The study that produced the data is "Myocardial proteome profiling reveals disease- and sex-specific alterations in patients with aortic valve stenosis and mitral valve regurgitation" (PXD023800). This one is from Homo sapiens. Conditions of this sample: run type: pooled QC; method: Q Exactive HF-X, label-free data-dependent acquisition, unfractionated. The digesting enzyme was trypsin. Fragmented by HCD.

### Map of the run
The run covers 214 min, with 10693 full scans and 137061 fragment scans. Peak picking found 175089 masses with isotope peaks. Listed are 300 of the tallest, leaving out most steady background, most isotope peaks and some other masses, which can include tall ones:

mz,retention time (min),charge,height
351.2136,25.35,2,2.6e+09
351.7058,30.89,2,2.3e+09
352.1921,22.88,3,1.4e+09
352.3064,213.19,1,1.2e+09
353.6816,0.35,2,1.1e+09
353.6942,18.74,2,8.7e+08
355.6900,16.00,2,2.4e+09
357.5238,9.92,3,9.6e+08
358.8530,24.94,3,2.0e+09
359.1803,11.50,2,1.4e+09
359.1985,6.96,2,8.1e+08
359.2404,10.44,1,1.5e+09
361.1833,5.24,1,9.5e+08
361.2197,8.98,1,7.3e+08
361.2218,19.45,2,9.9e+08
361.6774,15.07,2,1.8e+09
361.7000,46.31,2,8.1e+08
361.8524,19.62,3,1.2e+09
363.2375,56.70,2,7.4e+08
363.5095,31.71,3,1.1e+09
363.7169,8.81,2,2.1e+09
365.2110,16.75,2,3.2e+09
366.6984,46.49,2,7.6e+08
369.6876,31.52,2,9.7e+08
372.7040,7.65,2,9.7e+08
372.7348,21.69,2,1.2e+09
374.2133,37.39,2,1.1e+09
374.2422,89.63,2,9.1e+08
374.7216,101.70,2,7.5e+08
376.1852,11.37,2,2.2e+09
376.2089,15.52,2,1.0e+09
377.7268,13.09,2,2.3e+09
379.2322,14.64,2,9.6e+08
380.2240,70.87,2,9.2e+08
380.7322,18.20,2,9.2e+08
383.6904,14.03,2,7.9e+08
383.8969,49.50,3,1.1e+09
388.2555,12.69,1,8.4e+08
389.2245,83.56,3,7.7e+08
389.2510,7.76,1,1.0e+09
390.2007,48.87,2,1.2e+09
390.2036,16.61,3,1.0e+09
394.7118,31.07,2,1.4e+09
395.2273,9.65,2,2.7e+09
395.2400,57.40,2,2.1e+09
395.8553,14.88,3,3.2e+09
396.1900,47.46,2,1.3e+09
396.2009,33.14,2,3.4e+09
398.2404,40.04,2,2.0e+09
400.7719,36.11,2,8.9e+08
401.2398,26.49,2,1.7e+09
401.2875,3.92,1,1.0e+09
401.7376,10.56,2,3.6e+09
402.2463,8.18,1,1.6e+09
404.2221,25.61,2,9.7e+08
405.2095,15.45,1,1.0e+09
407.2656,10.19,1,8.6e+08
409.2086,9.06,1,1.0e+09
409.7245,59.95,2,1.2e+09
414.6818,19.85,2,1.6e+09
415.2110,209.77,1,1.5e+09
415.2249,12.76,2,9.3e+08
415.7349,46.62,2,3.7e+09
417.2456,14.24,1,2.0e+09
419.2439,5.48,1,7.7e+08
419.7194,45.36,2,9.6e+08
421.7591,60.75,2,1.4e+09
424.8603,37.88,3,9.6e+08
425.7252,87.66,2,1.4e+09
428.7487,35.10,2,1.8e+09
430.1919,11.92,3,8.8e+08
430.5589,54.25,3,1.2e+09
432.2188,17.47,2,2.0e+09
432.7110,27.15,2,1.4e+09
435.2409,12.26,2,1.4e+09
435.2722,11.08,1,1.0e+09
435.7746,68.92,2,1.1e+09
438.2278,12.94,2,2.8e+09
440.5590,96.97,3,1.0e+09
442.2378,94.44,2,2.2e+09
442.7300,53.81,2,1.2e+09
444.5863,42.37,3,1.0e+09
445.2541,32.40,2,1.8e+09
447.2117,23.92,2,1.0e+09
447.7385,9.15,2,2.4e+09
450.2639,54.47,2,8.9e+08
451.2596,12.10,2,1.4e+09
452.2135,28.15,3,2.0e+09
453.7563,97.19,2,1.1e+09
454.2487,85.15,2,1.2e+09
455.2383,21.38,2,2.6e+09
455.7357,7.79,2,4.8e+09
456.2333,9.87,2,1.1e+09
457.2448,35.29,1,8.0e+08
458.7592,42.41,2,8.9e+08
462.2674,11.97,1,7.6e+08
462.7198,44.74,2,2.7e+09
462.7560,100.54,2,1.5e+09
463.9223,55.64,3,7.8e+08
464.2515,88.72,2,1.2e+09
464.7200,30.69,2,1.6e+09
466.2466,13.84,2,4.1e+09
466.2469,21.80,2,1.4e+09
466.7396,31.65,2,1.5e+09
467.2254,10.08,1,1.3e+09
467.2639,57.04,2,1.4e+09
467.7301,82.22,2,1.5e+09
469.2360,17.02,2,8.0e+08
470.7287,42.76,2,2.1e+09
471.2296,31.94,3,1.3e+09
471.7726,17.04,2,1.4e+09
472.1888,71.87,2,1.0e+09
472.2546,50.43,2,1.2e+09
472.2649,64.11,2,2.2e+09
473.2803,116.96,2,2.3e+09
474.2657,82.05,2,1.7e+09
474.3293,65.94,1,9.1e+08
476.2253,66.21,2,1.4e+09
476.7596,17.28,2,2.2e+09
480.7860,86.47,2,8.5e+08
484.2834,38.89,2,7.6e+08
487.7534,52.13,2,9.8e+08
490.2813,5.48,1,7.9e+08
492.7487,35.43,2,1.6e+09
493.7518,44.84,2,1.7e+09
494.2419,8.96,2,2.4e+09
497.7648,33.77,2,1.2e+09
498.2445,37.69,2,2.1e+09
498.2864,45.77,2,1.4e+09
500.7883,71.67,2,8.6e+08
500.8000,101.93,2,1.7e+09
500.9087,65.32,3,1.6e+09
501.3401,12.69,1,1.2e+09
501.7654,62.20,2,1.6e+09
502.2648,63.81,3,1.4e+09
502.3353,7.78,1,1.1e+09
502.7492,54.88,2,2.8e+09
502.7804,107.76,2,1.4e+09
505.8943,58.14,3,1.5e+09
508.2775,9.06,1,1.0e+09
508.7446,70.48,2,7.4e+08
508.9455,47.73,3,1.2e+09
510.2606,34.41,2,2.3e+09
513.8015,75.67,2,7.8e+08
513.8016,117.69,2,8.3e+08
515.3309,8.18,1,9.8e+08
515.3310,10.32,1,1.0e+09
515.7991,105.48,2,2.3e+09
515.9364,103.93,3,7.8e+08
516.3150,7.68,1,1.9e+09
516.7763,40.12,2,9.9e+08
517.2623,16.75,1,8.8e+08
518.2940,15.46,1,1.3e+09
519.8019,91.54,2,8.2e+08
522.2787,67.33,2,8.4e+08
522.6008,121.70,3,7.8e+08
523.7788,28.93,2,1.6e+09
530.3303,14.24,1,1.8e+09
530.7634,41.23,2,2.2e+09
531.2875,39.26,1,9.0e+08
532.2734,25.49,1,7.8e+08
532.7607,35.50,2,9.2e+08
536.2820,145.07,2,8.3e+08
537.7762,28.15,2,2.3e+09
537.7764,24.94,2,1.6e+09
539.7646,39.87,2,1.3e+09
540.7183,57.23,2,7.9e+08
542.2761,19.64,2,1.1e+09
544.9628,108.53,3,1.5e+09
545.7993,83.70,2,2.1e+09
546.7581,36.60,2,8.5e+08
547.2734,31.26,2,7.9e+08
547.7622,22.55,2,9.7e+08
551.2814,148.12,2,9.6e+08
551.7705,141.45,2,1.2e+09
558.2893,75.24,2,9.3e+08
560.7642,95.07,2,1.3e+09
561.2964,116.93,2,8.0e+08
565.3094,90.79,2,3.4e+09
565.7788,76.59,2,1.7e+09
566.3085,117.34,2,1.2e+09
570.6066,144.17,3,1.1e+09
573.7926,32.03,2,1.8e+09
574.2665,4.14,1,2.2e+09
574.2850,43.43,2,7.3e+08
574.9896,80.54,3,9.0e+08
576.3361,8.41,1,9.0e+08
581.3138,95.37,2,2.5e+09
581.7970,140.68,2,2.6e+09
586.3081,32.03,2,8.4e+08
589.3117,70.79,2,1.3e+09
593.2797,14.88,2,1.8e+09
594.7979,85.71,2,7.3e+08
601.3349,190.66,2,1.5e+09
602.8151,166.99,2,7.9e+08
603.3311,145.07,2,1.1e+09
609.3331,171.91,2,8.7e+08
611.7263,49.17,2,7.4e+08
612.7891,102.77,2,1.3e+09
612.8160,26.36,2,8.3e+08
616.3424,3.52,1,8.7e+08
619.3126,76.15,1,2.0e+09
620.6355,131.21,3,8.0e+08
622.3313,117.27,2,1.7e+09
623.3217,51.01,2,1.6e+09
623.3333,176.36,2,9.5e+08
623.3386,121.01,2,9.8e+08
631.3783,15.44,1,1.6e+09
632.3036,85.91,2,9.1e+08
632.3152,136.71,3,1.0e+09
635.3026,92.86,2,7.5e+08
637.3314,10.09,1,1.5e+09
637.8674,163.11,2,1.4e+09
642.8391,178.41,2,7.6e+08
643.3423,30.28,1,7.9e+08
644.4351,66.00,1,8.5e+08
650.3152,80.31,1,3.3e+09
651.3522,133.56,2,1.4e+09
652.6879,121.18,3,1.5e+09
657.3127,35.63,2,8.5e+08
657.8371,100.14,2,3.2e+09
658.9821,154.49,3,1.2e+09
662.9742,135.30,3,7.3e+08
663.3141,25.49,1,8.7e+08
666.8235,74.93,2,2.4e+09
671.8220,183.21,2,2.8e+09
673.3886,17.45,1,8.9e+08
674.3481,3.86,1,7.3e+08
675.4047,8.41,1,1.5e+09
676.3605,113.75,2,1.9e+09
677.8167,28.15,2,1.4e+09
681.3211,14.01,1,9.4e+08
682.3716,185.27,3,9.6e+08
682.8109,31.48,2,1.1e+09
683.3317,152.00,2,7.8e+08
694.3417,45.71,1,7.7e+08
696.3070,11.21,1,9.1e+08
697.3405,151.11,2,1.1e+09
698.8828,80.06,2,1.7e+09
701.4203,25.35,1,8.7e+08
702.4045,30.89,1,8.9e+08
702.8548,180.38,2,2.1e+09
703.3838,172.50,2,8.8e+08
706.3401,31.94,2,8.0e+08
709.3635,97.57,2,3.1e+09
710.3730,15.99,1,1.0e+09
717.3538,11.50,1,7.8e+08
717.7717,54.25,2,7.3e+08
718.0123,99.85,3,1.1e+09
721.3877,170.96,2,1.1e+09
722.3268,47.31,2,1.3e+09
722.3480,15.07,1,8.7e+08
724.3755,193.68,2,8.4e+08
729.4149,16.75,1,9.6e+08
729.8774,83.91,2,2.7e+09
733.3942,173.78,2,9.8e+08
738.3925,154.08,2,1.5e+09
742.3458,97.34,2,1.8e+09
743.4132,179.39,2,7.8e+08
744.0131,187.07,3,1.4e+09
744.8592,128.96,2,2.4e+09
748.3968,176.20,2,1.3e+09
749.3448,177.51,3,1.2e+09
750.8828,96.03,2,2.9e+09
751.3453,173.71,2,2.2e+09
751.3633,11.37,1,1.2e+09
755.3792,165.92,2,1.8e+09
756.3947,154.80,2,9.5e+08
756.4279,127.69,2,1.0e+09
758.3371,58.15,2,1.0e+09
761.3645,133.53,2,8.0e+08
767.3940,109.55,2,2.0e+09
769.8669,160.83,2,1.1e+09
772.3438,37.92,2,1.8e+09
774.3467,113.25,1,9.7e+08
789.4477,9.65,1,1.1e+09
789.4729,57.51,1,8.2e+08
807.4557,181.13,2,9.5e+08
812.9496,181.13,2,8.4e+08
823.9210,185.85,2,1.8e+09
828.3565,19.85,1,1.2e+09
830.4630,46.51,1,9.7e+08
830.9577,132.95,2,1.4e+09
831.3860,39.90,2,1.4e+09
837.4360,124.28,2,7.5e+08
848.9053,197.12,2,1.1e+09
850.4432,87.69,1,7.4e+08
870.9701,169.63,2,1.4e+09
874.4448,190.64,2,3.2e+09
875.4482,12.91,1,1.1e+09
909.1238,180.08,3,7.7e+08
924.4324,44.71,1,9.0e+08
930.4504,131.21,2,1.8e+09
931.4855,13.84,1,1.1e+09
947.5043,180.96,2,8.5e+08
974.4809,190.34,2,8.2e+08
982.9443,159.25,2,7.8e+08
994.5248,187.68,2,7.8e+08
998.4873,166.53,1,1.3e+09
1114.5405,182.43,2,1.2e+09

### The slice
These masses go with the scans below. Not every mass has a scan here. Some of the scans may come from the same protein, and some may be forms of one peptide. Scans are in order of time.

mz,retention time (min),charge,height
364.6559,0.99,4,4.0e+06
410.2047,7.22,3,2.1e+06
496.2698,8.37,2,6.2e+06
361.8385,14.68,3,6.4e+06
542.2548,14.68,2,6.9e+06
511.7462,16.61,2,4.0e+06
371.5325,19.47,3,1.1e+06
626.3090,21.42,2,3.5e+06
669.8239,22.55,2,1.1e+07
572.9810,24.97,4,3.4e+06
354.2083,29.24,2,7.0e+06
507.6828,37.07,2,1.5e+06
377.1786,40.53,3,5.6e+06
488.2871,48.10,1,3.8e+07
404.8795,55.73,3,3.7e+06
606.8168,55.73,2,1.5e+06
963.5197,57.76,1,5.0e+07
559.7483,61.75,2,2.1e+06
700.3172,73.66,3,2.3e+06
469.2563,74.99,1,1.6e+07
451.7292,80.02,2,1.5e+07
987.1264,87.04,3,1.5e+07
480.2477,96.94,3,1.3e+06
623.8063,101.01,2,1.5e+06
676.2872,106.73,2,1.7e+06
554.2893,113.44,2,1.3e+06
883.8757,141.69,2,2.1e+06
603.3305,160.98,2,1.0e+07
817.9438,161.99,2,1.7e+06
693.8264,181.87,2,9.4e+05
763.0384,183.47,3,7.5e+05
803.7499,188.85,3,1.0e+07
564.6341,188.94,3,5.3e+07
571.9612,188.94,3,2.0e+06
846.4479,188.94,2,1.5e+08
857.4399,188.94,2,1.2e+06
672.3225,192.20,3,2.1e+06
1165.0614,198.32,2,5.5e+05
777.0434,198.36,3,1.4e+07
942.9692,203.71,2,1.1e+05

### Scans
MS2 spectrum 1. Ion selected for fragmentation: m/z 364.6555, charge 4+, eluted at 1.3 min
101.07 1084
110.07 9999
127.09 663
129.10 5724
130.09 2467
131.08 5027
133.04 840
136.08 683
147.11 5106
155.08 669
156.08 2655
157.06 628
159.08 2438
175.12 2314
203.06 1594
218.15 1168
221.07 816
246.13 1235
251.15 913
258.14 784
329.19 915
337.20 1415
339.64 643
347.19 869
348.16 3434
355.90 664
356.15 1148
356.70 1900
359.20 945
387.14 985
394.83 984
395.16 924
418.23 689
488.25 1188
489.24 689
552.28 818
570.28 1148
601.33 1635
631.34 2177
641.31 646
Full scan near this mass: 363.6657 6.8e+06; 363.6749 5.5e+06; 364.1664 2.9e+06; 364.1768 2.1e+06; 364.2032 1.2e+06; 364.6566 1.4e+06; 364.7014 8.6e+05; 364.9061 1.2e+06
Ions assigned: 110.07 -> immonium H | 156.08 -> y(1) | 246.13 -> a(2) | 387.14 -> y(3) | 394.83 -> y(10)^3+ | 395.16 -> y(7)-18^2+ | 133.04 -> a(1) | 339.64 -> y(6)^2+
Plausible peptides:
  C(cam)LHHTEGPHC(cam)AH (confidence 35%)
From: Laminin subunit beta-2 (LAMB2, P55268), if the peptide is right

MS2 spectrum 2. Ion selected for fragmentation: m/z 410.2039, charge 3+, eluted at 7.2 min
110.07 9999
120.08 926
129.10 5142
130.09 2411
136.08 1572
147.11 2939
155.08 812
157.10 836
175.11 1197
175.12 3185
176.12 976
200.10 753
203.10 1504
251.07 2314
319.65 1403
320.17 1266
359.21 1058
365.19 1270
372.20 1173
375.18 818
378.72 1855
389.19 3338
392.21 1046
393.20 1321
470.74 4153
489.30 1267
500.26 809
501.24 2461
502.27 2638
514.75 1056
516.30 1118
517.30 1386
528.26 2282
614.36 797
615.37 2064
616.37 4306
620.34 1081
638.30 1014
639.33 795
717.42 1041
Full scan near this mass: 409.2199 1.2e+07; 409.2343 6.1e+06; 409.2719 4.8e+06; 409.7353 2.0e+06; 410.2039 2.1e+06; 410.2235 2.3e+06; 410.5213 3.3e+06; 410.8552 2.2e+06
Ions assigned: 110.07 -> immonium H | 470.74 -> y(9)^2+ | 175.12 -> y(1) | 502.27 -> y(5) | 320.17 -> y(6)^2+ | 120.08 -> immonium F | 639.33 -> y(6)
Plausible peptides:
  C(cam)KPGFHGQAAR (confidence 60%)
From: Laminin subunit beta-2 (LAMB2, P55268), if the peptide is right

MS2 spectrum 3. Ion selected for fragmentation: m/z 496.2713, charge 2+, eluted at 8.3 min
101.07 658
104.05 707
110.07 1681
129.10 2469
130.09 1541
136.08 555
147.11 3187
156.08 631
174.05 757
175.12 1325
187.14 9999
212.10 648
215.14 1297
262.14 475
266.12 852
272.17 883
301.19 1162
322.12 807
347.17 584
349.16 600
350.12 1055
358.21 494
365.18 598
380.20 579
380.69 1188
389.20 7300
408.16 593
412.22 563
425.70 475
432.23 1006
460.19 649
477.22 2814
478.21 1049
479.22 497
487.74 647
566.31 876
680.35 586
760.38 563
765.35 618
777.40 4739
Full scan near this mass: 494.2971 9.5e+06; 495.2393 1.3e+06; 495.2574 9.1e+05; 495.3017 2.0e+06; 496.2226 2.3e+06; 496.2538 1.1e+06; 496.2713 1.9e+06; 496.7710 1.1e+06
Ions assigned: 187.14 -> a(2) | 389.20 -> y(7)^2+ | 777.40 -> y(7) | 147.11 -> y(1) | 477.22 -> internal PNHQ | 129.10 -> y(1)-18 | 110.07 -> immonium H | 130.09 -> y(1)-17 | 215.14 -> b(2) | 380.69 -> y(7)-17^2+ | 301.19 -> y(3) | 566.31 -> y(5) | 266.12 -> internal HQ | 101.07 -> immonium Q | 212.10 -> internal PN | 680.35 -> y(6) | 760.38 -> y(7)-17 | 412.22 -> y(4)-17
Plausible peptides:
  TIPNHQPGK (confidence 99%)
From: Ubiquinone biosynthesis O-methyltransferase, mitochondrial (COQ3, Q9NZJ6)

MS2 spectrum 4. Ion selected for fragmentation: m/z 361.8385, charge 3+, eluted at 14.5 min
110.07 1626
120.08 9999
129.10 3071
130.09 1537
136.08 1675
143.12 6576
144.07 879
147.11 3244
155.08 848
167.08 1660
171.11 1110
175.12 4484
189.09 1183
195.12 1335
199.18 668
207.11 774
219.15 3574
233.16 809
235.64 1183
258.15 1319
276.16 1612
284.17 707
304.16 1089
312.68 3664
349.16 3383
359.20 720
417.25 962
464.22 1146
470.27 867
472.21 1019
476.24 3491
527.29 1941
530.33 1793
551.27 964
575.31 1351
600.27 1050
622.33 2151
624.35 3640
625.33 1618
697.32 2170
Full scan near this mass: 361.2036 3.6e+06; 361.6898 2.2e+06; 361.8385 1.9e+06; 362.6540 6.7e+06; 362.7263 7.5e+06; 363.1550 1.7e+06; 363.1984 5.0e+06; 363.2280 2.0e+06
Ions assigned: 143.12 -> a(2) | 175.12 -> y(1) | 349.16 -> y(5)^2+ | 697.32 -> y(5) | 110.07 -> immonium H | 258.15 -> a(3) | 171.11 -> b(2) | 600.27 -> y(4) | 472.21 -> y(3)
Plausible peptides:
  GIDTPQC(cam)HR (confidence 99%)
From: Laminin subunit beta-2 (LAMB2, P55268)

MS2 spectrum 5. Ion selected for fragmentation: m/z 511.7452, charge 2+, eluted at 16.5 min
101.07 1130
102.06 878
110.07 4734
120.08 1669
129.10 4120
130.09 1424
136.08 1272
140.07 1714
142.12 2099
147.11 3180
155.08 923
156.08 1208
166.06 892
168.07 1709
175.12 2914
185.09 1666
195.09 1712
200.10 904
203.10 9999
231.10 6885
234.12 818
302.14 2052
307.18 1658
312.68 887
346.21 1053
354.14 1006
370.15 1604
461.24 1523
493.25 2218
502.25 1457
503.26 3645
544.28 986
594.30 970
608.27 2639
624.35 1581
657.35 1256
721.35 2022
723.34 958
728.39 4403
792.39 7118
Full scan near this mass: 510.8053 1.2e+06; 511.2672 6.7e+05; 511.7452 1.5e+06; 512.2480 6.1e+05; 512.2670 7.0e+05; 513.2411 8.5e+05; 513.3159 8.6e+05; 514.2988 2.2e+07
Ions assigned: 203.10 -> a(2) | 792.39 -> y(7) | 231.10 -> b(2) | 728.39 -> y(7)-64 | 129.10 -> y(1)-18 | 147.11 -> y(1) | 608.27 -> y(5) | 302.14 -> b(3) | 721.35 -> y(6) | 461.24 -> y(4) | 130.09 -> y(1)-17 | 657.35 -> y(6)-64 | 101.07 -> immonium Q | 346.21 -> y(3) | 544.28 -> y(5)-64 | 200.10 -> internal AQ | 102.06 -> immonium E
Plausible peptides:
  TEALM(ox)DAQK (confidence 99%)
From: Laminin subunit beta-2 (LAMB2, P55268)

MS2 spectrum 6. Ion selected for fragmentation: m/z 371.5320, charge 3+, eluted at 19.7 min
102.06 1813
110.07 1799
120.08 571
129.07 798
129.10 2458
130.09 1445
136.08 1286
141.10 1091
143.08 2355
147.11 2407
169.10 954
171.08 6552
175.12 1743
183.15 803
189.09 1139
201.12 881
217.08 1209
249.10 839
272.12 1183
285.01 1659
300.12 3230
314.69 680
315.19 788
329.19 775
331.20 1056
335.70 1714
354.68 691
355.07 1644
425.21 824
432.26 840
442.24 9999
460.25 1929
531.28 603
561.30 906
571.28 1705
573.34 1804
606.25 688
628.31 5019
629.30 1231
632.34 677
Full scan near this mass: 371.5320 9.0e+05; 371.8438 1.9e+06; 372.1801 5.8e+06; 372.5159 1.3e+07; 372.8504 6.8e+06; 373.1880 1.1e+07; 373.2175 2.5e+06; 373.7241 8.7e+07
Ions assigned: 442.24 -> b(4) | 175.12 -> y(1) | 425.21 -> b(4)-17
Plausible peptides:
  NQKATPNSPR (confidence 50%)
  TVSHGKPEEK via the M+1 peak (confidence 10%)
From: Sialic acid-binding Ig-like lectin 10 (SIGLEC10, Q96LC7), if the peptide is right

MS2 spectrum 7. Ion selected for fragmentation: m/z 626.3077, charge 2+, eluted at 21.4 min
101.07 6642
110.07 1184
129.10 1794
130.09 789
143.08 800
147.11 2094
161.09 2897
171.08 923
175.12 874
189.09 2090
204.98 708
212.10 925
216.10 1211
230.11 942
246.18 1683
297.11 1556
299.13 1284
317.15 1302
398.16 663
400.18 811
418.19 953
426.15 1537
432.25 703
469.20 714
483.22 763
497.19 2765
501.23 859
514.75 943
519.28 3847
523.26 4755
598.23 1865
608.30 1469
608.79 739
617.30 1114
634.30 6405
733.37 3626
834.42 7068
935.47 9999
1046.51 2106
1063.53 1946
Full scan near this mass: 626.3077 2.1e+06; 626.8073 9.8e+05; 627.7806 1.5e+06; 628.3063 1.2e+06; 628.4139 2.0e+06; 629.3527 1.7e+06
Ions assigned: 935.47 -> y(9) | 834.42 -> y(8) | 101.07 -> immonium Q | 634.30 -> y(6) | 523.26 -> y(10)-18^2+ | 519.28 -> y(5) | 733.37 -> y(7) | 161.09 -> a(2) | 1046.51 -> y(10)-17 | 147.11 -> y(1) | 189.09 -> b(2) | 1063.53 -> y(10) | 129.10 -> y(1)-18 | 246.18 -> y(2) | 317.15 -> b(3) | 299.13 -> b(3)-18 | 216.10 -> internal SQ | 617.30 -> precursor-18^2+ | 418.19 -> b(4) | 230.11 -> internal QT | 212.10 -> internal QT-18 | 171.08 -> b(2)-18 | 501.23 -> b(5)-18 | 400.18 -> b(4)-18 | 130.09 -> y(1)-17 | 432.25 -> y(4)
Plausible peptides:
  TSQTTVDSGEVK (confidence 99%)
From: Ubiquinone biosynthesis O-methyltransferase, mitochondrial (COQ3, Q9NZJ6)

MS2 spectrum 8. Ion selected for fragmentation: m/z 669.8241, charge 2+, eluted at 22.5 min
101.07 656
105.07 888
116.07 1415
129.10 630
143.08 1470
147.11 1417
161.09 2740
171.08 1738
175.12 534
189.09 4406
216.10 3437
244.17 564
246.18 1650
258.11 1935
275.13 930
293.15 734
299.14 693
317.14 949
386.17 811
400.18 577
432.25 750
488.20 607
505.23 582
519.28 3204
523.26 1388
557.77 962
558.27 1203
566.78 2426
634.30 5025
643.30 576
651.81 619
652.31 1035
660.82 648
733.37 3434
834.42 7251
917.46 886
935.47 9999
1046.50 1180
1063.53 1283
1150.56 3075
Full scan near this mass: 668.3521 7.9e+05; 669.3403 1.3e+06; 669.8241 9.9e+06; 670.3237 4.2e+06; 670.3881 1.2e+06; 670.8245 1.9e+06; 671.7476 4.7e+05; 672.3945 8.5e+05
Compared with scan 7, this peptide measures about 87.03 Da heavier. Shared peaks include that scan's y(2), y(4), y(5), y(6), y(7), y(8), y(9) and y(10). Moved by the same mass: scan 7's b(4) to 505.23 (b(5) here).
Ions assigned: 935.47 -> y(9) | 834.42 -> y(8) | 634.30 -> y(6) | 189.09 -> b(2) | 216.10 -> internal SQ | 733.37 -> y(7) | 519.28 -> y(5) | 1150.56 -> y(11) | 161.09 -> a(2) | 566.78 -> y(11)-18^2+ | 258.11 -> b(3)-18 | 171.08 -> b(2)-18 | 246.18 -> y(2) | 147.11 -> y(1) | 523.26 -> y(10)-18^2+ | 1063.53 -> y(10) | 1046.50 -> y(10)-17 | 317.14 -> internal TSQ | 917.46 -> y(9)-18 | 386.17 -> b(4)-18 | 432.25 -> y(4) | 299.14 -> internal TSQ-18 | 101.07 -> immonium Q | 660.82 -> precursor-18^2+ | 129.10 -> y(1)-18 | 488.20 -> b(5)-17 | 505.23 -> b(5)
Plausible peptides:
  STSQTTVDSGEVK (confidence 99%)
From: Ubiquinone biosynthesis O-methyltransferase, mitochondrial (COQ3, Q9NZJ6)

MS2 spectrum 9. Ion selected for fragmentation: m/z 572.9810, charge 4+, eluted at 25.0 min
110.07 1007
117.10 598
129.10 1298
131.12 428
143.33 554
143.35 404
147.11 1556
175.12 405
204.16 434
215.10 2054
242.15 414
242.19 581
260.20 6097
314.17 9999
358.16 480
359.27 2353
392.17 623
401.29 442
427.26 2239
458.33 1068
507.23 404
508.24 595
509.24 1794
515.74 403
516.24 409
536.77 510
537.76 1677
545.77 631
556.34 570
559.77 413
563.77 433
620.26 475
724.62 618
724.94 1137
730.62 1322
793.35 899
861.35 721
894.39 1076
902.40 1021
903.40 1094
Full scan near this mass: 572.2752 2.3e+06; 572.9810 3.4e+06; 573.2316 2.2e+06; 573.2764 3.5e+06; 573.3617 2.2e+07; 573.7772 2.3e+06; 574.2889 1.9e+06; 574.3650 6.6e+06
Ions assigned: 730.62 -> y(19)^3+ | 894.39 -> y(8) | 110.07 -> immonium H | 793.35 -> y(7) | 861.35 -> y(15)^2+ | 392.17 -> y(3) | 620.26 -> y(16)^3+ | 516.24 -> y(9)^2+ | 175.12 -> y(1) | 507.23 -> y(9)-18^2+
Plausible peptides:
  VC(cam)NGHADEC(cam)NTHTGAC(cam)LGC(cam)R (confidence 90%)
From: Laminin subunit beta-2 (LAMB2, P55268)

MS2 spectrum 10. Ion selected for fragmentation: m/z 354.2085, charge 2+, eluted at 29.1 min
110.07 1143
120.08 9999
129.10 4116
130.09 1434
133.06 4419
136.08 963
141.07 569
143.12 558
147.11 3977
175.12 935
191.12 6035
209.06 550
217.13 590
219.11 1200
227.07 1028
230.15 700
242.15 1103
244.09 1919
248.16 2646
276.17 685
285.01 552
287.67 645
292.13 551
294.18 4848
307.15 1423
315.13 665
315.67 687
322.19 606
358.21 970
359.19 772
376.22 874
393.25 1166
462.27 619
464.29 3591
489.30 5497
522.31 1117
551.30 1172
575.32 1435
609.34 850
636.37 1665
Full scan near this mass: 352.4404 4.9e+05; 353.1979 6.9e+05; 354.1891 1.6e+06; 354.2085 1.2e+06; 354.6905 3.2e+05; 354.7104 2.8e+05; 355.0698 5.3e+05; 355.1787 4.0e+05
Ions assigned: no ion series assigned
Plausible peptides: no peptide assigned

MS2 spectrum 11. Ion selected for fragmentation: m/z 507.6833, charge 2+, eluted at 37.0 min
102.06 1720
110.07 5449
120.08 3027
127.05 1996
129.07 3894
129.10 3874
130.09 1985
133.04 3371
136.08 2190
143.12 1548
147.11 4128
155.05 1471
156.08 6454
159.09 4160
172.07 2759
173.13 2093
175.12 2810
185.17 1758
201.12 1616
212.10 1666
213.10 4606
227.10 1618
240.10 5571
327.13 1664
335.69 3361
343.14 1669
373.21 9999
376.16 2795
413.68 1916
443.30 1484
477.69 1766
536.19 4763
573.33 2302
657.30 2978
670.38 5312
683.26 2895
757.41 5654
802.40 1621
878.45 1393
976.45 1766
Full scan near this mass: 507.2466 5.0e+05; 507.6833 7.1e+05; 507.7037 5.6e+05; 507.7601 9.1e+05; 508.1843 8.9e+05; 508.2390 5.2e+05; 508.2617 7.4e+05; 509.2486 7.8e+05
Ions assigned: 156.08 -> y(1) | 110.07 -> immonium H | 536.19 -> y(4) | 213.10 -> y(2) | 133.04 -> immonium C(cam) | 120.08 -> immonium F | 683.26 -> y(5) | 376.16 -> y(3) | 172.07 -> b(2) | 136.08 -> immonium Y | 155.05 -> b(2)-17
Plausible peptides:
  GNC(cam)FC(cam)YGH (confidence 99%)
From: Laminin subunit beta-2 (LAMB2, P55268) (or a close relative)

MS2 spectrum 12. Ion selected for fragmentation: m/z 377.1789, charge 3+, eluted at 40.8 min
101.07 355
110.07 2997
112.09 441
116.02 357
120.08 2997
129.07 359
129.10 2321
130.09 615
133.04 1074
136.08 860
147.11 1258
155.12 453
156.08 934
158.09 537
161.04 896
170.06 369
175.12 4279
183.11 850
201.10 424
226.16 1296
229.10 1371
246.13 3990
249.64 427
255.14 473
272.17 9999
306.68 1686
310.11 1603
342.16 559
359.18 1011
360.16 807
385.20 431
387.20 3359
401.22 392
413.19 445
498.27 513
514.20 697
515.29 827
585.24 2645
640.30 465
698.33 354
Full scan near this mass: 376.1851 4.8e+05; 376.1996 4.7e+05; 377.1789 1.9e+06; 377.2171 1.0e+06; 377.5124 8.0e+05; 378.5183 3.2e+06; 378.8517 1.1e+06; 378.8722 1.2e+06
Ions assigned: 272.17 -> y(2) | 175.12 -> y(1) | 246.13 -> a(2) | 387.20 -> y(3) | 110.07 -> immonium H | 120.08 -> immonium F | 310.11 -> internal HGD | 133.04 -> a(1) | 342.16 -> internal GFH | 158.09 -> y(1)-17 | 255.14 -> y(2)-17 | 413.19 -> internal AGFH | 112.09 -> immonium R-17 | 129.07 -> internal AG | 101.07 -> internal AG-28
Plausible peptides:
  C(cam)IAGFHGDPR (confidence 90%)
From: Laminin subunit beta-2 (LAMB2, P55268)

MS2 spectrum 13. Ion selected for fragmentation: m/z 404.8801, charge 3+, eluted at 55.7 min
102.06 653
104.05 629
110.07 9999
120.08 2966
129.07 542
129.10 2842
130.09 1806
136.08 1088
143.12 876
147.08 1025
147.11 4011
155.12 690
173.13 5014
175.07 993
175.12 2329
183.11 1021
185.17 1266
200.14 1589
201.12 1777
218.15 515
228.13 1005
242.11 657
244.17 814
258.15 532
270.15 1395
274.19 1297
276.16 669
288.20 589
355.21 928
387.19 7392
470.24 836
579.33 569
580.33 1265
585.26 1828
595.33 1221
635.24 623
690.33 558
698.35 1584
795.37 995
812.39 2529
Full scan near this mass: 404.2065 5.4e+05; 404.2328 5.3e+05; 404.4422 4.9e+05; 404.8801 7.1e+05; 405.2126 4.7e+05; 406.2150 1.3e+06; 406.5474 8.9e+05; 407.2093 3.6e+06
Ions assigned: 110.07 -> immonium H | 173.13 -> a(2) | 147.11 -> y(1) | 129.10 -> y(1)-18 | 812.39 -> y(7) | 585.26 -> y(5) | 130.09 -> y(1)-17 | 201.12 -> b(2) | 200.14 -> y(2)-18 | 698.35 -> y(6) | 270.15 -> b(3)-18 | 147.08 -> internal SS-28 | 183.11 -> b(2)-18 | 228.13 -> internal LN | 795.37 -> y(7)-17 | 175.07 -> internal SS | 355.21 -> y(3) | 470.24 -> y(4) | 218.15 -> y(2)
Plausible peptides:
  LSSLNLDDHAK (confidence 99%)
From: Small ribosomal subunit protein mS35 (MRPS35, P82673)

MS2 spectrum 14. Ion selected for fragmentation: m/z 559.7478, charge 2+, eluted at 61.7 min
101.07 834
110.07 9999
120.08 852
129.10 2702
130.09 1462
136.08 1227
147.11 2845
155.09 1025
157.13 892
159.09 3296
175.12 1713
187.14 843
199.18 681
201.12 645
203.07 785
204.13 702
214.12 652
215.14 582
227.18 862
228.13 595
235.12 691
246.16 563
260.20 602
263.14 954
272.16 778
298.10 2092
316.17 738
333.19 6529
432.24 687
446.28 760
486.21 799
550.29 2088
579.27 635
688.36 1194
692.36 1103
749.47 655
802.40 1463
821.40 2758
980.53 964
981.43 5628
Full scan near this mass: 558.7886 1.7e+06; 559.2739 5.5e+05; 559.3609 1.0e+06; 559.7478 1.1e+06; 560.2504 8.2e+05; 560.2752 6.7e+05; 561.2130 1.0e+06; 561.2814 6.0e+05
Ions assigned: 110.07 -> immonium H | 981.43 -> y(7) | 821.40 -> y(6) | 298.10 -> b(2) | 692.36 -> y(5) | 263.14 -> y(2) | 120.08 -> immonium F | 579.27 -> y(4)
Plausible peptides:
  HC(cam)ELC(cam)RPF (confidence 99%)
From: Laminin subunit beta-2 (LAMB2, P55268)

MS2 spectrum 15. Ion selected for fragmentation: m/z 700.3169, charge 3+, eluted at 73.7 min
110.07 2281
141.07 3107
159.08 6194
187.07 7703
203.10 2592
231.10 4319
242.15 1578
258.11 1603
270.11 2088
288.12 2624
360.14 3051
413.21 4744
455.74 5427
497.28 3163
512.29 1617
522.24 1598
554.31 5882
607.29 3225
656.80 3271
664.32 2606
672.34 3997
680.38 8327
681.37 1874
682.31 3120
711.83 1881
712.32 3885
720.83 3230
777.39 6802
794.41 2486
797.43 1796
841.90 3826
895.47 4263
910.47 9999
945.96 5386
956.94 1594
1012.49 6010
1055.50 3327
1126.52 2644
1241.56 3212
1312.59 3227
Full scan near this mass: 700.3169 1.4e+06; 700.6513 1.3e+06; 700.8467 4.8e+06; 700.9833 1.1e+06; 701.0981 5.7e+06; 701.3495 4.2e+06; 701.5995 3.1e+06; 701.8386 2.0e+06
Ions assigned: 680.38 -> y(6) | 187.07 -> b(2) | 777.39 -> y(14)^2+ | 159.08 -> a(2) | 413.21 -> y(3) | 231.10 -> internal ET | 895.47 -> y(8) | 712.32 -> y(13)-17^2+ | 841.90 -> y(15)^2+ | 1055.50 -> y(9) | 656.80 -> y(12)^2+ | 720.83 -> y(13)^2+ | 1312.59 -> y(12) | 1241.56 -> y(11) | 360.14 -> internal ETE | 1126.52 -> y(10) | 288.12 -> b(3) | 203.10 -> internal ET-28 | 794.41 -> y(7) | 110.07 -> immonium H | 270.11 -> b(3)-18 | 711.83 -> y(13)-18^2+ | 512.29 -> y(4) | 258.11 -> internal AN(deam)A | 956.94 -> y(17)^2+ | 242.15 -> internal LQ
Plausible peptides:
  GETEELQAN(deam)AC(cam)TNPAVHEK (confidence 98%)
From: Ubiquinone biosynthesis O-methyltransferase, mitochondrial (COQ3, Q9NZJ6)

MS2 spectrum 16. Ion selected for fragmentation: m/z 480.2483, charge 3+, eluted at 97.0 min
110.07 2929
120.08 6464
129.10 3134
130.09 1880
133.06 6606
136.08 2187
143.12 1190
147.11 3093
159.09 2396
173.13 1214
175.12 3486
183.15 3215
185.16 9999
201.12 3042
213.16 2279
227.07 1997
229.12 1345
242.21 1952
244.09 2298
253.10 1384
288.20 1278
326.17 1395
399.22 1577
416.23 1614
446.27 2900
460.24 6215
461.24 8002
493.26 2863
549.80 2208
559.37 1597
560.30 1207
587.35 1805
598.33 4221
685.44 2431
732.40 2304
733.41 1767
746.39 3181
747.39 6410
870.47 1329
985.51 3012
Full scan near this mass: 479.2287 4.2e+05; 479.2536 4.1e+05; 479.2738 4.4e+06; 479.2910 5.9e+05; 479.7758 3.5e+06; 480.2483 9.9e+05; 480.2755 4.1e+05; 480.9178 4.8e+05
Ions assigned: 598.33 -> y(11)^2+ | 175.12 -> y(1) | 985.51 -> y(9) | 110.07 -> immonium H | 446.27 -> y(4) | 493.26 -> y(9)^2+ | 244.09 -> b(2) | 549.80 -> y(10)^2+ | 227.07 -> b(2)-17 | 399.22 -> y(11)^3+ | 326.17 -> internal PLD | 870.47 -> y(8) | 288.20 -> y(2)
Plausible peptides:
  DQPLDSSHIASIR (confidence 99%)
From: 5-oxoprolinase (OPLAH, O14841)

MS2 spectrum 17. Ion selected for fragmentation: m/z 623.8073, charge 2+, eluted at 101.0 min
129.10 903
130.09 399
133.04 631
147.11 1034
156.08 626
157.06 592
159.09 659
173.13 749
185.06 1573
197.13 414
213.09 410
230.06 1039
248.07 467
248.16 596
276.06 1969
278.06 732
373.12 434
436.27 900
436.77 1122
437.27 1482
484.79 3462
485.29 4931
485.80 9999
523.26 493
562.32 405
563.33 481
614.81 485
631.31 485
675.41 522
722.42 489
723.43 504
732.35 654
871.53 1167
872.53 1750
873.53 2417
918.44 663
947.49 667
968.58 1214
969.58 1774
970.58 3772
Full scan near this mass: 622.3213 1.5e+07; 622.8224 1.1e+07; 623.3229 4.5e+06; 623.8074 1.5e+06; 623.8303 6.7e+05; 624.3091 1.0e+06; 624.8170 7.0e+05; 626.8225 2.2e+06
Ions assigned: 918.44 -> y(8) | 159.09 -> immonium W | 732.35 -> y(7) | 156.08 -> y(1) | 631.31 -> y(6) | 614.81 -> precursor-18^2+
Plausible peptides:
  QSIWTSTISSH (confidence 75%)
From: Dihydropteridine reductase (QDPR, P09417), if the peptide is right

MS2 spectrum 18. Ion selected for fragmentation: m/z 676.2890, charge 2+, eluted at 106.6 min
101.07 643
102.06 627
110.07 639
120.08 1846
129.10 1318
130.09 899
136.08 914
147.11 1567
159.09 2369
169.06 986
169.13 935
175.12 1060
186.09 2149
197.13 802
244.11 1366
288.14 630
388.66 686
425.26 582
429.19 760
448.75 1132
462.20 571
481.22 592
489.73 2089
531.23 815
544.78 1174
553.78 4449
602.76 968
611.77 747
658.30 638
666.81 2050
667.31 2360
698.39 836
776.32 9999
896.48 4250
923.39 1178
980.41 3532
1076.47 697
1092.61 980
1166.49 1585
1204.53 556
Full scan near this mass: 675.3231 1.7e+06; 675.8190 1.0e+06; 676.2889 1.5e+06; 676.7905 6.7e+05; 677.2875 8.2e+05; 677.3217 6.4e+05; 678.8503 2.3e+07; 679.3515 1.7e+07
Ions assigned: 776.32 -> y(6) | 980.41 -> y(8) | 159.09 -> immonium W | 186.09 -> b(2) | 120.08 -> immonium F | 1166.49 -> y(9) | 244.11 -> internal WG | 923.39 -> y(7) | 169.06 -> b(2)-17 | 429.19 -> b(4) | 1076.47 -> b(9) | 388.66 -> y(6)^2+ | 101.07 -> immonium Q | 462.20 -> y(7)^2+
Plausible peptides:
  GQWGFPSC(cam)RPC(cam) (confidence 99%)
From: Laminin subunit beta-2 (LAMB2, P55268)

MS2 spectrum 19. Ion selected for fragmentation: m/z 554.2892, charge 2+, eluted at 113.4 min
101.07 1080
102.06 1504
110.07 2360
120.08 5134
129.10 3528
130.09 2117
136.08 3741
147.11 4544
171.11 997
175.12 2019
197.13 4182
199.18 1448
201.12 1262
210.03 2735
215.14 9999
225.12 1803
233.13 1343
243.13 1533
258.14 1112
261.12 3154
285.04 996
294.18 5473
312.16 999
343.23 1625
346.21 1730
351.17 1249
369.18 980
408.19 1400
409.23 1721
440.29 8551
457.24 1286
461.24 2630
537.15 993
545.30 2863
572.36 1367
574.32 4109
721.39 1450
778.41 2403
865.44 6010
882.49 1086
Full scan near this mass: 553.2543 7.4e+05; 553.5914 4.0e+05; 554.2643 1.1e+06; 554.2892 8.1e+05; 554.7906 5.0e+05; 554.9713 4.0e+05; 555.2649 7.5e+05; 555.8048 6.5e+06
Ions assigned: 215.14 -> a(2) | 865.44 -> y(8) | 120.08 -> immonium F | 147.11 -> y(1) | 574.32 -> y(5) | 129.10 -> y(1)-18 | 461.24 -> y(4) | 778.41 -> y(7) | 130.09 -> y(1)-17 | 225.12 -> b(2)-18 | 346.21 -> y(3) | 243.13 -> b(2) | 102.06 -> a(1) | 721.39 -> y(6) | 201.12 -> internal LS | 258.14 -> y(2)-17 | 101.07 -> immonium Q | 312.16 -> b(3)-18 | 369.18 -> b(4)-18
Plausible peptides:
  ELSGFLDAQK (confidence 99%)
From: Protein S100-A1 (S100A1, P23297)

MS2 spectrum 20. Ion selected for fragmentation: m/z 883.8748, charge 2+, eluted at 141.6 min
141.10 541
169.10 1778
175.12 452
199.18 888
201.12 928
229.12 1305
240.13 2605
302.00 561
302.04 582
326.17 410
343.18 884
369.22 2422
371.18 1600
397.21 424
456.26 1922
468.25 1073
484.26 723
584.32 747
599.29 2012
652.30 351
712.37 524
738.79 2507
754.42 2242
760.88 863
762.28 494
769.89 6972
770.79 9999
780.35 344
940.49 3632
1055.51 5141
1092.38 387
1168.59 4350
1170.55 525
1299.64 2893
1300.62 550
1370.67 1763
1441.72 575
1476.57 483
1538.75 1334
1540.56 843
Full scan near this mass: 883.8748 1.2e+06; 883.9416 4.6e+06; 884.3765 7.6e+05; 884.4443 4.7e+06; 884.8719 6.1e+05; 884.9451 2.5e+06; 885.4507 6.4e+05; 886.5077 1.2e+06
Ions assigned: no ion series assigned
Plausible peptides: not identified

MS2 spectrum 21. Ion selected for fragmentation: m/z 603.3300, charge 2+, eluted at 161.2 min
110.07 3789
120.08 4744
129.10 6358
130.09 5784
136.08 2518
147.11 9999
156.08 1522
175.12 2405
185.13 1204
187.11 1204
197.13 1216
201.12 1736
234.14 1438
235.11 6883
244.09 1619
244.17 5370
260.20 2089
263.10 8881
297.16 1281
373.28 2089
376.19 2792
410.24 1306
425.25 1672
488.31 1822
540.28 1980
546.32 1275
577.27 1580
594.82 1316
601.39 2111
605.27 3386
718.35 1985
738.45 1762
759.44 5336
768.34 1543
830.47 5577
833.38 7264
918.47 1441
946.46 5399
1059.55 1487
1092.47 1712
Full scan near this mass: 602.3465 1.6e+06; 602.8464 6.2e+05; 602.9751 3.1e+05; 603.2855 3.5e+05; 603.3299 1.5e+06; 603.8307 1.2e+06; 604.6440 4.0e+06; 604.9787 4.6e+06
Ions assigned: 147.11 -> y(1) | 833.38 -> b(7) | 129.10 -> y(1)-18 | 130.09 -> y(1)-17 | 946.46 -> b(8) | 110.07 -> immonium H | 605.27 -> b(5) | 601.39 -> y(5) | 260.20 -> y(2) | 373.28 -> y(3) | 718.35 -> b(6) | 488.31 -> y(4) | 738.45 -> y(6) | 425.25 -> y(7)^2+ | 577.27 -> a(5) | 1059.55 -> b(9) | 918.47 -> a(8) | 594.82 -> precursor-17^2+
Plausible peptides:
  QLDQ(-nh3)HLDLLK (confidence 60%)
  Q(-nh3)LDQHLDLLK (confidence 15%)
From: Laminin subunit beta-2 (LAMB2, P55268), if the peptide is right

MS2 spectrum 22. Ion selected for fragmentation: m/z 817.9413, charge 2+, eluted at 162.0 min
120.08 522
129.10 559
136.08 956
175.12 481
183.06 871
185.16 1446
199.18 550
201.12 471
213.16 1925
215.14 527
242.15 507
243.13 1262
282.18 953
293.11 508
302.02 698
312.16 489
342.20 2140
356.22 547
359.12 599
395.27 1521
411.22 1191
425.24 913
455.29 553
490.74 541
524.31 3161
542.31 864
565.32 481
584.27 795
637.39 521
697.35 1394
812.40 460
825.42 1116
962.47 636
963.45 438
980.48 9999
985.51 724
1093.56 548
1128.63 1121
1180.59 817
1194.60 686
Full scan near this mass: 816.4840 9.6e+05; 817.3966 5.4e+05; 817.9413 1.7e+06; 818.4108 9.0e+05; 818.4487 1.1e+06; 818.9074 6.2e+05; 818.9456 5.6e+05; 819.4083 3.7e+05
Ions assigned: 980.48 -> y(9) | 524.31 -> b(5)-18 | 342.20 -> b(3) | 213.16 -> b(2) | 185.16 -> a(2) | 243.13 -> internal LE | 282.18 -> internal IPA | 542.31 -> b(5) | 1180.59 -> y(11) | 584.27 -> internal PASAEQ | 962.47 -> y(9)-18 | 455.29 -> b(4) | 1093.56 -> y(10) | 356.22 -> internal LEL | 490.74 -> y(9)^2+ | 215.14 -> internal LE-28 | 637.39 -> b(6)-18 | 242.15 -> internal QI | 201.12 -> internal LS | 812.40 -> y(7) | 963.45 -> y(9)-17
Plausible peptides:
  VLELSIPASAEQIQH (confidence 90%)
From: Laminin subunit beta-2 (LAMB2, P55268)

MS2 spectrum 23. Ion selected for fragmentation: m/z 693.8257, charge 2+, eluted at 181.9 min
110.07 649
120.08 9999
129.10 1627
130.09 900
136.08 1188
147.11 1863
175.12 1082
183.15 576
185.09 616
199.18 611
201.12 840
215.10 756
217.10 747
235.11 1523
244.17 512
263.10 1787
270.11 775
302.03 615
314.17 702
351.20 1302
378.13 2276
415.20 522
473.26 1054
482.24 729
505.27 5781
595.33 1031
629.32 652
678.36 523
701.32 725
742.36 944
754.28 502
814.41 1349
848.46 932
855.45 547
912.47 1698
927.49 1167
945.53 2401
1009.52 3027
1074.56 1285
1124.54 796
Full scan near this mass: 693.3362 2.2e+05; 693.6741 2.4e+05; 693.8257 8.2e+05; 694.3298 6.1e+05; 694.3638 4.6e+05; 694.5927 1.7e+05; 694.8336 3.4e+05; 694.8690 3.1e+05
Ions assigned: 120.08 -> immonium F | 505.27 -> y(9)^2+ | 1009.52 -> y(9) | 945.53 -> y(9)-64 | 378.13 -> b(3) | 147.11 -> y(1) | 263.10 -> b(2) | 912.47 -> y(8) | 129.10 -> y(1)-18 | 235.11 -> a(2) | 351.20 -> y(3) | 473.26 -> y(9)-64^2+ | 595.33 -> y(5) | 742.36 -> y(6) | 130.09 -> y(1)-17 | 1124.54 -> y(10) | 270.11 -> internal DPG | 482.24 -> y(4) | 855.45 -> y(7) | 678.36 -> y(6)-64 | 415.20 -> internal PGLM(ox)
Plausible peptides:
  FDDPGLM(ox)LMGFK (confidence 99%)
From: X-ray repair cross-complementing protein 6 (XRCC6, P12956)

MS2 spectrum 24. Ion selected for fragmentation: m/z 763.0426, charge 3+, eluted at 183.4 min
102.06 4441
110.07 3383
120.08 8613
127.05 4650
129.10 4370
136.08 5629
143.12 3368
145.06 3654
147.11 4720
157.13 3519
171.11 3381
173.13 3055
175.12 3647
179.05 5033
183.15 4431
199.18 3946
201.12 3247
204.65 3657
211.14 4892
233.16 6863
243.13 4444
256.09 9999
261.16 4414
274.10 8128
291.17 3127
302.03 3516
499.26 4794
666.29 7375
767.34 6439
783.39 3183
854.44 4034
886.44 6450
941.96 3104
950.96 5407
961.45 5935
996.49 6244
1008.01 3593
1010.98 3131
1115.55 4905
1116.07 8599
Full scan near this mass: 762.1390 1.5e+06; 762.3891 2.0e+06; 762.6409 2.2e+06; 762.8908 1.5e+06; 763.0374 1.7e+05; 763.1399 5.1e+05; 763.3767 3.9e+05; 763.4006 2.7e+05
Ions assigned: 256.09 -> b(3)-18 | 120.08 -> immonium F | 274.10 -> b(3) | 886.44 -> y(16)^2+ | 996.49 -> y(9) | 950.96 -> y(17)^2+ | 1115.55 -> y(20)^2+ | 499.26 -> y(5) | 147.11 -> y(1) | 127.05 -> b(2)-18 | 243.13 -> internal EL | 102.06 -> immonium E | 129.10 -> y(1)-18 | 854.44 -> y(16)-64^2+ | 145.06 -> b(2) | 110.07 -> immonium H | 783.39 -> y(7) | 291.17 -> y(3) | 941.96 -> y(17)-18^2+
Plausible peptides:
  GSELETAM(ox)ETLINVFHAHSGK (confidence 99%)
From: Protein S100-A1 (S100A1, P23297)

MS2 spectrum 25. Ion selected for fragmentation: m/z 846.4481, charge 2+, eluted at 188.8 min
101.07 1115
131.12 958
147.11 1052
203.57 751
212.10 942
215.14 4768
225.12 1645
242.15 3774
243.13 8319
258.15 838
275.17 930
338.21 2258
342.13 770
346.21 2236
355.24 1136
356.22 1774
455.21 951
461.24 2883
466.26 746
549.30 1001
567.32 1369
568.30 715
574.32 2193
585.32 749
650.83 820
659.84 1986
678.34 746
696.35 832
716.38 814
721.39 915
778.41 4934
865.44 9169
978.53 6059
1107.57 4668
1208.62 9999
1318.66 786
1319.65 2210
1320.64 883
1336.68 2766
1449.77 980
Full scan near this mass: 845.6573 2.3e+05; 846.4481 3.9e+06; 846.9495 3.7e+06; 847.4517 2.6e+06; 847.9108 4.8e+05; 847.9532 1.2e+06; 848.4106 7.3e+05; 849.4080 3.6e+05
Relative to scan 19, the neutral mass is about 584.32 Da heavier. Shared peaks include that scan's b(2), y(1), y(3), y(4), y(5), y(6), y(7) and y(8).
Ions assigned: 1208.62 -> y(11) | 865.44 -> y(8) | 243.13 -> b(2) | 978.53 -> y(9) | 778.41 -> y(7) | 215.14 -> a(2) | 1107.57 -> y(10) | 242.15 -> internal LQ | 461.24 -> y(4) | 1336.68 -> y(12) | 338.21 -> b(3)-18 | 346.21 -> y(3) | 1319.65 -> y(12)-17 | 574.32 -> y(5) | 659.84 -> y(12)-18^2+ | 356.22 -> b(3) | 225.12 -> b(2)-18 | 567.32 -> b(5)-18 | 355.24 -> internal LLQ | 101.07 -> immonium Q | 147.11 -> y(1) | 1449.77 -> y(13) | 275.17 -> y(2) | 721.39 -> y(6) | 258.15 -> y(2)-17 | 696.35 -> b(6)-18 | 716.38 -> y(13)-18^2+ | 1318.66 -> y(12)-18 | 585.32 -> b(5) | 466.26 -> b(4)-18 | 568.30 -> b(5)-17
Plausible peptides:
  ELLQTELSGFLDAQK (confidence 99%)
From: Protein S100-A1 (S100A1, P23297)

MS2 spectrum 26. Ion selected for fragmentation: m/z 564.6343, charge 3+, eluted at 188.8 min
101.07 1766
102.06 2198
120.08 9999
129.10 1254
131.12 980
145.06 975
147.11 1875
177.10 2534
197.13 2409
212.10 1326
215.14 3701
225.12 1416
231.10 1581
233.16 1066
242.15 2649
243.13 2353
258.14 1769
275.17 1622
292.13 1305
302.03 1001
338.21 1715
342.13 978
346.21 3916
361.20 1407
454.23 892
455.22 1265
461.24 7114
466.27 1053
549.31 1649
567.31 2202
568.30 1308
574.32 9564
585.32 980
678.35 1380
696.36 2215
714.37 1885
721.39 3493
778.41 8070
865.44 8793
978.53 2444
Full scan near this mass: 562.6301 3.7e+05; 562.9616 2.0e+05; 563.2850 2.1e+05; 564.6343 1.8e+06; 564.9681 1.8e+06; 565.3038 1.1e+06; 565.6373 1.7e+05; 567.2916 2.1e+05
The same neutral mass as scan 25, at another charge and at about the same time. Recurring here: that scan's y(2), y(3), y(4), y(5), y(6), y(7), y(8) and y(9).
Ions assigned: 120.08 -> immonium F | 574.32 -> y(5) | 865.44 -> y(8) | 778.41 -> y(7) | 461.24 -> y(4) | 346.21 -> y(3) | 215.14 -> a(2) | 721.39 -> y(6) | 242.15 -> internal LQ | 978.53 -> y(9) | 243.13 -> b(2) | 696.36 -> b(6)-18 | 567.31 -> b(5)-18 | 102.06 -> a(1) | 714.37 -> b(6) | 147.11 -> y(1) | 258.14 -> y(2)-17 | 101.07 -> immonium Q | 338.21 -> b(3)-18 | 275.17 -> y(2) | 231.10 -> internal TE | 225.12 -> b(2)-18 | 361.20 -> y(6)^2+ | 568.30 -> b(5)-17 | 292.13 -> internal SGF | 129.10 -> y(1)-18 | 466.27 -> b(4)-18 | 585.32 -> b(5) | 145.06 -> internal SG
Plausible peptides:
  ELLQTELSGFLDAQK (confidence 99%)
From: Protein S100-A1 (S100A1, P23297)

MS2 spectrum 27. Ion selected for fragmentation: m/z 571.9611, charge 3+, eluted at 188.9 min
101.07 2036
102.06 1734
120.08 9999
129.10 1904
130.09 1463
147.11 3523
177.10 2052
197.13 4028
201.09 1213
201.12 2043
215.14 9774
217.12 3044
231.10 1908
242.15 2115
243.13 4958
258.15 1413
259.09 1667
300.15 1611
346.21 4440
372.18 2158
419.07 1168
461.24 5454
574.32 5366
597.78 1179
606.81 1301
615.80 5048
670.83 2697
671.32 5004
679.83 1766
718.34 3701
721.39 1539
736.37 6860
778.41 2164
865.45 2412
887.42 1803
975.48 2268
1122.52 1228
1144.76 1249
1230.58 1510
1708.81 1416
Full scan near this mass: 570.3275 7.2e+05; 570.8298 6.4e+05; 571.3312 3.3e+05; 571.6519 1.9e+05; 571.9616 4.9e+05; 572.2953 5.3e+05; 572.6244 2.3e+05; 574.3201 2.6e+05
Against scan 25, this peptide measures about 21.98 Da heavier. Shared peaks include that scan's b(2), y(1), y(3), y(4), y(5), y(6), y(7) and y(8). Moved by the same mass: that scan's y(11) to 1230.58.
Ions assigned: 120.08 -> immonium F | 215.14 -> a(2) | 736.37 -> y(13)^2+ | 461.24 -> y(4) | 574.32 -> y(5) | 615.80 -> y(11)^2+ | 671.32 -> y(12)-17^2+ | 243.13 -> b(2) | 346.21 -> y(3) | 718.34 -> b(6)-18 | 147.11 -> y(1) | 670.83 -> y(12)-18^2+ | 865.45 -> y(8) | 975.48 -> b(9)-18 | 778.41 -> y(7) | 242.15 -> internal LQ | 201.12 -> internal LS | 101.07 -> immonium Q | 129.10 -> y(1)-18 | 679.83 -> y(12)^2+ | 102.06 -> a(1) | 300.15 -> internal LDA | 721.39 -> y(6) | 1230.58 -> y(11) | 130.09 -> y(1)-17 | 258.15 -> y(2)-17 | 606.81 -> y(11)-18^2+
Plausible peptides:
  ELLQTELSGFLDAQK with a sodium ion in place of a proton (+21.982 Da); the site is not settled (confidence 90%)
From: Protein S100-A1 (S100A1, P23297)

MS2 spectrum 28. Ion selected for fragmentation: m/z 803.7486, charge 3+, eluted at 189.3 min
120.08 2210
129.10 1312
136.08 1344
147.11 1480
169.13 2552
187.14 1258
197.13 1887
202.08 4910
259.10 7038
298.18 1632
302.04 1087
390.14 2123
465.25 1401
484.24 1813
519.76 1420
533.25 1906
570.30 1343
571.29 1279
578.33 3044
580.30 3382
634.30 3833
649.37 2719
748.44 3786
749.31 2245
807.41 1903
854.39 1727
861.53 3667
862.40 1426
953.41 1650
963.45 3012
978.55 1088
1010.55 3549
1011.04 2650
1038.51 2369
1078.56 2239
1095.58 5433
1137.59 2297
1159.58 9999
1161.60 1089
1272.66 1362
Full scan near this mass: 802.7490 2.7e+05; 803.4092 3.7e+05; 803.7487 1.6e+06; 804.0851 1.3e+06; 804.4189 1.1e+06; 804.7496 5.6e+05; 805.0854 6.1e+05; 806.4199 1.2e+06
Ions assigned: 1159.58 -> y(10) | 259.10 -> b(3) | 1095.58 -> y(22)-18^2+ | 202.08 -> b(2) | 634.30 -> y(5) | 1010.55 -> y(20)^2+ | 580.30 -> y(10)^2+ | 963.45 -> y(8) | 169.13 -> internal PV-28 | 1038.51 -> b(12) | 1137.59 -> b(13) | 749.31 -> y(6) | 390.14 -> b(4) | 533.25 -> y(4) | 197.13 -> internal PV | 854.39 -> b(10) | 298.18 -> internal PVT | 862.40 -> y(7) | 465.25 -> internal PPGAAA | 1272.66 -> y(11) | 570.30 -> y(5)-64 | 571.29 -> y(10)-18^2+ | 978.55 -> y(20)-64^2+
Plausible peptides:
  NSGMPPGAAAIAVLPVTLDTPM(ox)NR (confidence 99%)
From: Dihydropteridine reductase (QDPR, P09417)

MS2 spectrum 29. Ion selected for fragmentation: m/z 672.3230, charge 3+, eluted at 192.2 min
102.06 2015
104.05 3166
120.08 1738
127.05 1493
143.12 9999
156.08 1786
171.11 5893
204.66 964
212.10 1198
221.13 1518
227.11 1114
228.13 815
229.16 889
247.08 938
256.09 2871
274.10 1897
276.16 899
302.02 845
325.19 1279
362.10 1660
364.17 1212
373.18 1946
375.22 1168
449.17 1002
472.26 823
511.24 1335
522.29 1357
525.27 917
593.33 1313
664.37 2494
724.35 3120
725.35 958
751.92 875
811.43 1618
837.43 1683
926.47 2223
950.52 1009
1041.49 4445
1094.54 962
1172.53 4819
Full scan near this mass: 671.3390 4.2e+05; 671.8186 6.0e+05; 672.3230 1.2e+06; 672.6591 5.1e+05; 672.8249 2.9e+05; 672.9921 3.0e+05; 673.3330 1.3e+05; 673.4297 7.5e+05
Ions assigned: 104.05 -> immonium M | 724.35 -> y(6) | 256.09 -> b(3)-18 | 102.06 -> immonium E | 274.10 -> b(3) | 156.08 -> y(1) | 120.08 -> immonium F | 837.43 -> y(7) | 127.05 -> b(2)-18 | 511.24 -> y(4) | 364.17 -> y(3) | 227.11 -> y(2) | 950.52 -> y(8) | 449.17 -> internal ETAM(ox)
Plausible peptides:
  GSELETAM(ox)ETLINVFHAH (confidence 90%)
From: Protein S100-A1 (S100A1, P23297)

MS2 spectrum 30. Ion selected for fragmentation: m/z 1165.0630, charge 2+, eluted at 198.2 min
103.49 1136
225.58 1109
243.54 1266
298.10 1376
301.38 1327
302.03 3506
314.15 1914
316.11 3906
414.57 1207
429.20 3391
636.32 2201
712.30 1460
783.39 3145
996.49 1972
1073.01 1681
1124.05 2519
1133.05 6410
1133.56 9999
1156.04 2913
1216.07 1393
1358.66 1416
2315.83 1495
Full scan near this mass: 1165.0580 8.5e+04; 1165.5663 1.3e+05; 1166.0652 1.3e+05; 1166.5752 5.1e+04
Against scan 24, the neutral mass is about 42.01 Da heavier. Recurring here: that scan's y(7) and y(9). Shifted by that mass: scan 24's b(3) to 316.11.
Ions assigned: 316.11 -> b(3) | 429.20 -> b(4) | 783.39 -> y(7) | 636.32 -> y(6) | 996.49 -> y(9) | 298.10 -> b(3)-18
Plausible peptides:
  (ac)-GSELETAM(ox)ETLINVFHAHSGK (confidence 90%)
From: Protein S100-A1 (S100A1, P23297)

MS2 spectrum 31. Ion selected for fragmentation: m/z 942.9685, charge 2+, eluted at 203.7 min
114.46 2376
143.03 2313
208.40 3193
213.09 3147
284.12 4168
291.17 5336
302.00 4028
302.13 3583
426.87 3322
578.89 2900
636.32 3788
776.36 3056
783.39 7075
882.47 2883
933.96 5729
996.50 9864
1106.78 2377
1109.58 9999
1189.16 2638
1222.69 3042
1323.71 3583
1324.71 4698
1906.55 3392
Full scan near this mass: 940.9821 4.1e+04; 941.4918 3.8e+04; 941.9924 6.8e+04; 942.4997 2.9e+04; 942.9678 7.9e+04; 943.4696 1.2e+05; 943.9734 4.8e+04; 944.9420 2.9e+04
Relative to scan 24, this peptide measures about 402.18 Da lighter. The peaks in common include scan 24's y(3), y(7) and y(9).
Ions assigned: 1109.58 -> y(10) | 996.50 -> y(9) | 783.39 -> y(7) | 933.96 -> precursor-18^2+ | 291.17 -> y(3) | 1324.71 -> y(12) isotope | 284.12 -> b(3)-18 | 636.32 -> y(6) | 302.13 -> b(3) | 1323.71 -> y(12) | 213.09 -> b(2)-18 | 776.36 -> b(7) | 1222.69 -> y(11) | 882.47 -> y(8)
Plausible peptides:
  ETAMETLINVFHAHSGK (confidence 99%)
From: Protein S100-A1 (S100A1, P23297)

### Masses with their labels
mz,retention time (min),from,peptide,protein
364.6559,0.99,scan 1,C(cam)LHHTEGPHC(cam)AH (only a guess),"LAMB2, if the peptide is right"
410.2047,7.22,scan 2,C(cam)KPGFHGQAAR (uncertain),"LAMB2, if the peptide is right"
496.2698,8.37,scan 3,TIPNHQPGK,COQ3
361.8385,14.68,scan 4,GIDTPQC(cam)HR,LAMB2
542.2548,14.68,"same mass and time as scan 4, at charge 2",GIDTPQC(cam)HR,LAMB2
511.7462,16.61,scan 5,TEALM(ox)DAQK,LAMB2
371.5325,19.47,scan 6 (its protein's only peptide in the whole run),NQKATPNSPR (uncertain),"SIGLEC10, if the peptide is right (rests on one peptide)"
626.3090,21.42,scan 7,TSQTTVDSGEVK,COQ3
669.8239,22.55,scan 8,STSQTTVDSGEVK,COQ3
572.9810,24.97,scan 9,VC(cam)NGHADEC(cam)NTHTGAC(cam)LGC(cam)R,LAMB2
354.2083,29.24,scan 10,unlabelled,-
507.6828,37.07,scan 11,GNC(cam)FC(cam)YGH,LAMB2 (or a close relative)
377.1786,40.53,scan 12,C(cam)IAGFHGDPR,LAMB2
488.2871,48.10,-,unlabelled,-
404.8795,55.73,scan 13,LSSLNLDDHAK,MRPS35
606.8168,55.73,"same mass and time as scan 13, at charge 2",LSSLNLDDHAK,MRPS35
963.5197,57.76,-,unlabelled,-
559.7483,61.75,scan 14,HC(cam)ELC(cam)RPF,LAMB2
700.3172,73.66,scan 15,GETEELQAN(deam)AC(cam)TNPAVHEK,COQ3
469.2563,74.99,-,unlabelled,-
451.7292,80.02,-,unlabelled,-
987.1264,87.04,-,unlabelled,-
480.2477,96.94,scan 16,DQPLDSSHIASIR,OPLAH
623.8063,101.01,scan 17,QSIWTSTISSH (uncertain),"QDPR, if the peptide is right"
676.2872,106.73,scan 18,GQWGFPSC(cam)RPC(cam),LAMB2
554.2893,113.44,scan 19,ELSGFLDAQK,S100A1
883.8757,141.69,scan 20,unlabelled,-
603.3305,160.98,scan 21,QLDQ(-nh3)HLDLLK (uncertain),"LAMB2, if the peptide is right"
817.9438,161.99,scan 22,VLELSIPASAEQIQH,LAMB2
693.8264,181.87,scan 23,FDDPGLM(ox)LMGFK,XRCC6
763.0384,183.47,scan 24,GSELETAM(ox)ETLINVFHAHSGK,S100A1
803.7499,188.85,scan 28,NSGMPPGAAAIAVLPVTLDTPM(ox)NR,QDPR
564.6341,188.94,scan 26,ELLQTELSGFLDAQK,S100A1
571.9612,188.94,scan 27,"ELLQTELSGFLDAQK plus a sodium ion in place of a proton (+21.982 Da), site not determined",S100A1
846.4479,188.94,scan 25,ELLQTELSGFLDAQK,S100A1
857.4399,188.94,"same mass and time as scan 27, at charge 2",ELLQTELSGFLDAQK + a sodium ion in place of a proton (+21.982 Da) (site open),S100A1
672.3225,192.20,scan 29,GSELETAM(ox)ETLINVFHAH,S100A1
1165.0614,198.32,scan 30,(ac)-GSELETAM(ox)ETLINVFHAHSGK,S100A1
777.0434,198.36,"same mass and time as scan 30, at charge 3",(ac)-GSELETAM(ox)ETLINVFHAHSGK,S100A1
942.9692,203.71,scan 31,ETAMETLINVFHAHSGK,S100A1

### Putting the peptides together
- Scans 3, 7, 8 and 15: 4 peptides of Ubiquinone biosynthesis O-methyltransferase, mitochondrial (COQ3, Q9NZJ6). These scans cover residues 86-98, 135-143 and 348-366 of its 369 residues.
- Scans 4, 5, 9, 11, 12, 14, 18 and 22: 8 peptides of Laminin subunit beta-2 (LAMB2, P55268). These scans cover residues 281-288, 385-392, 867-897, 908-917, 1149-1157, 1368-1376 and 1540-1554 of its 1798 residues. 1 of the peptides could also come from a close relative. Scans 1, 2 and 21 may belong here too.
- Scans 19, 24, 25, 26, 27, 29, 30 and 31: 5 peptides of Protein S100-A1 (S100A1, P23297). These scans cover residues 2-22 and 36-50 of its 94 residues.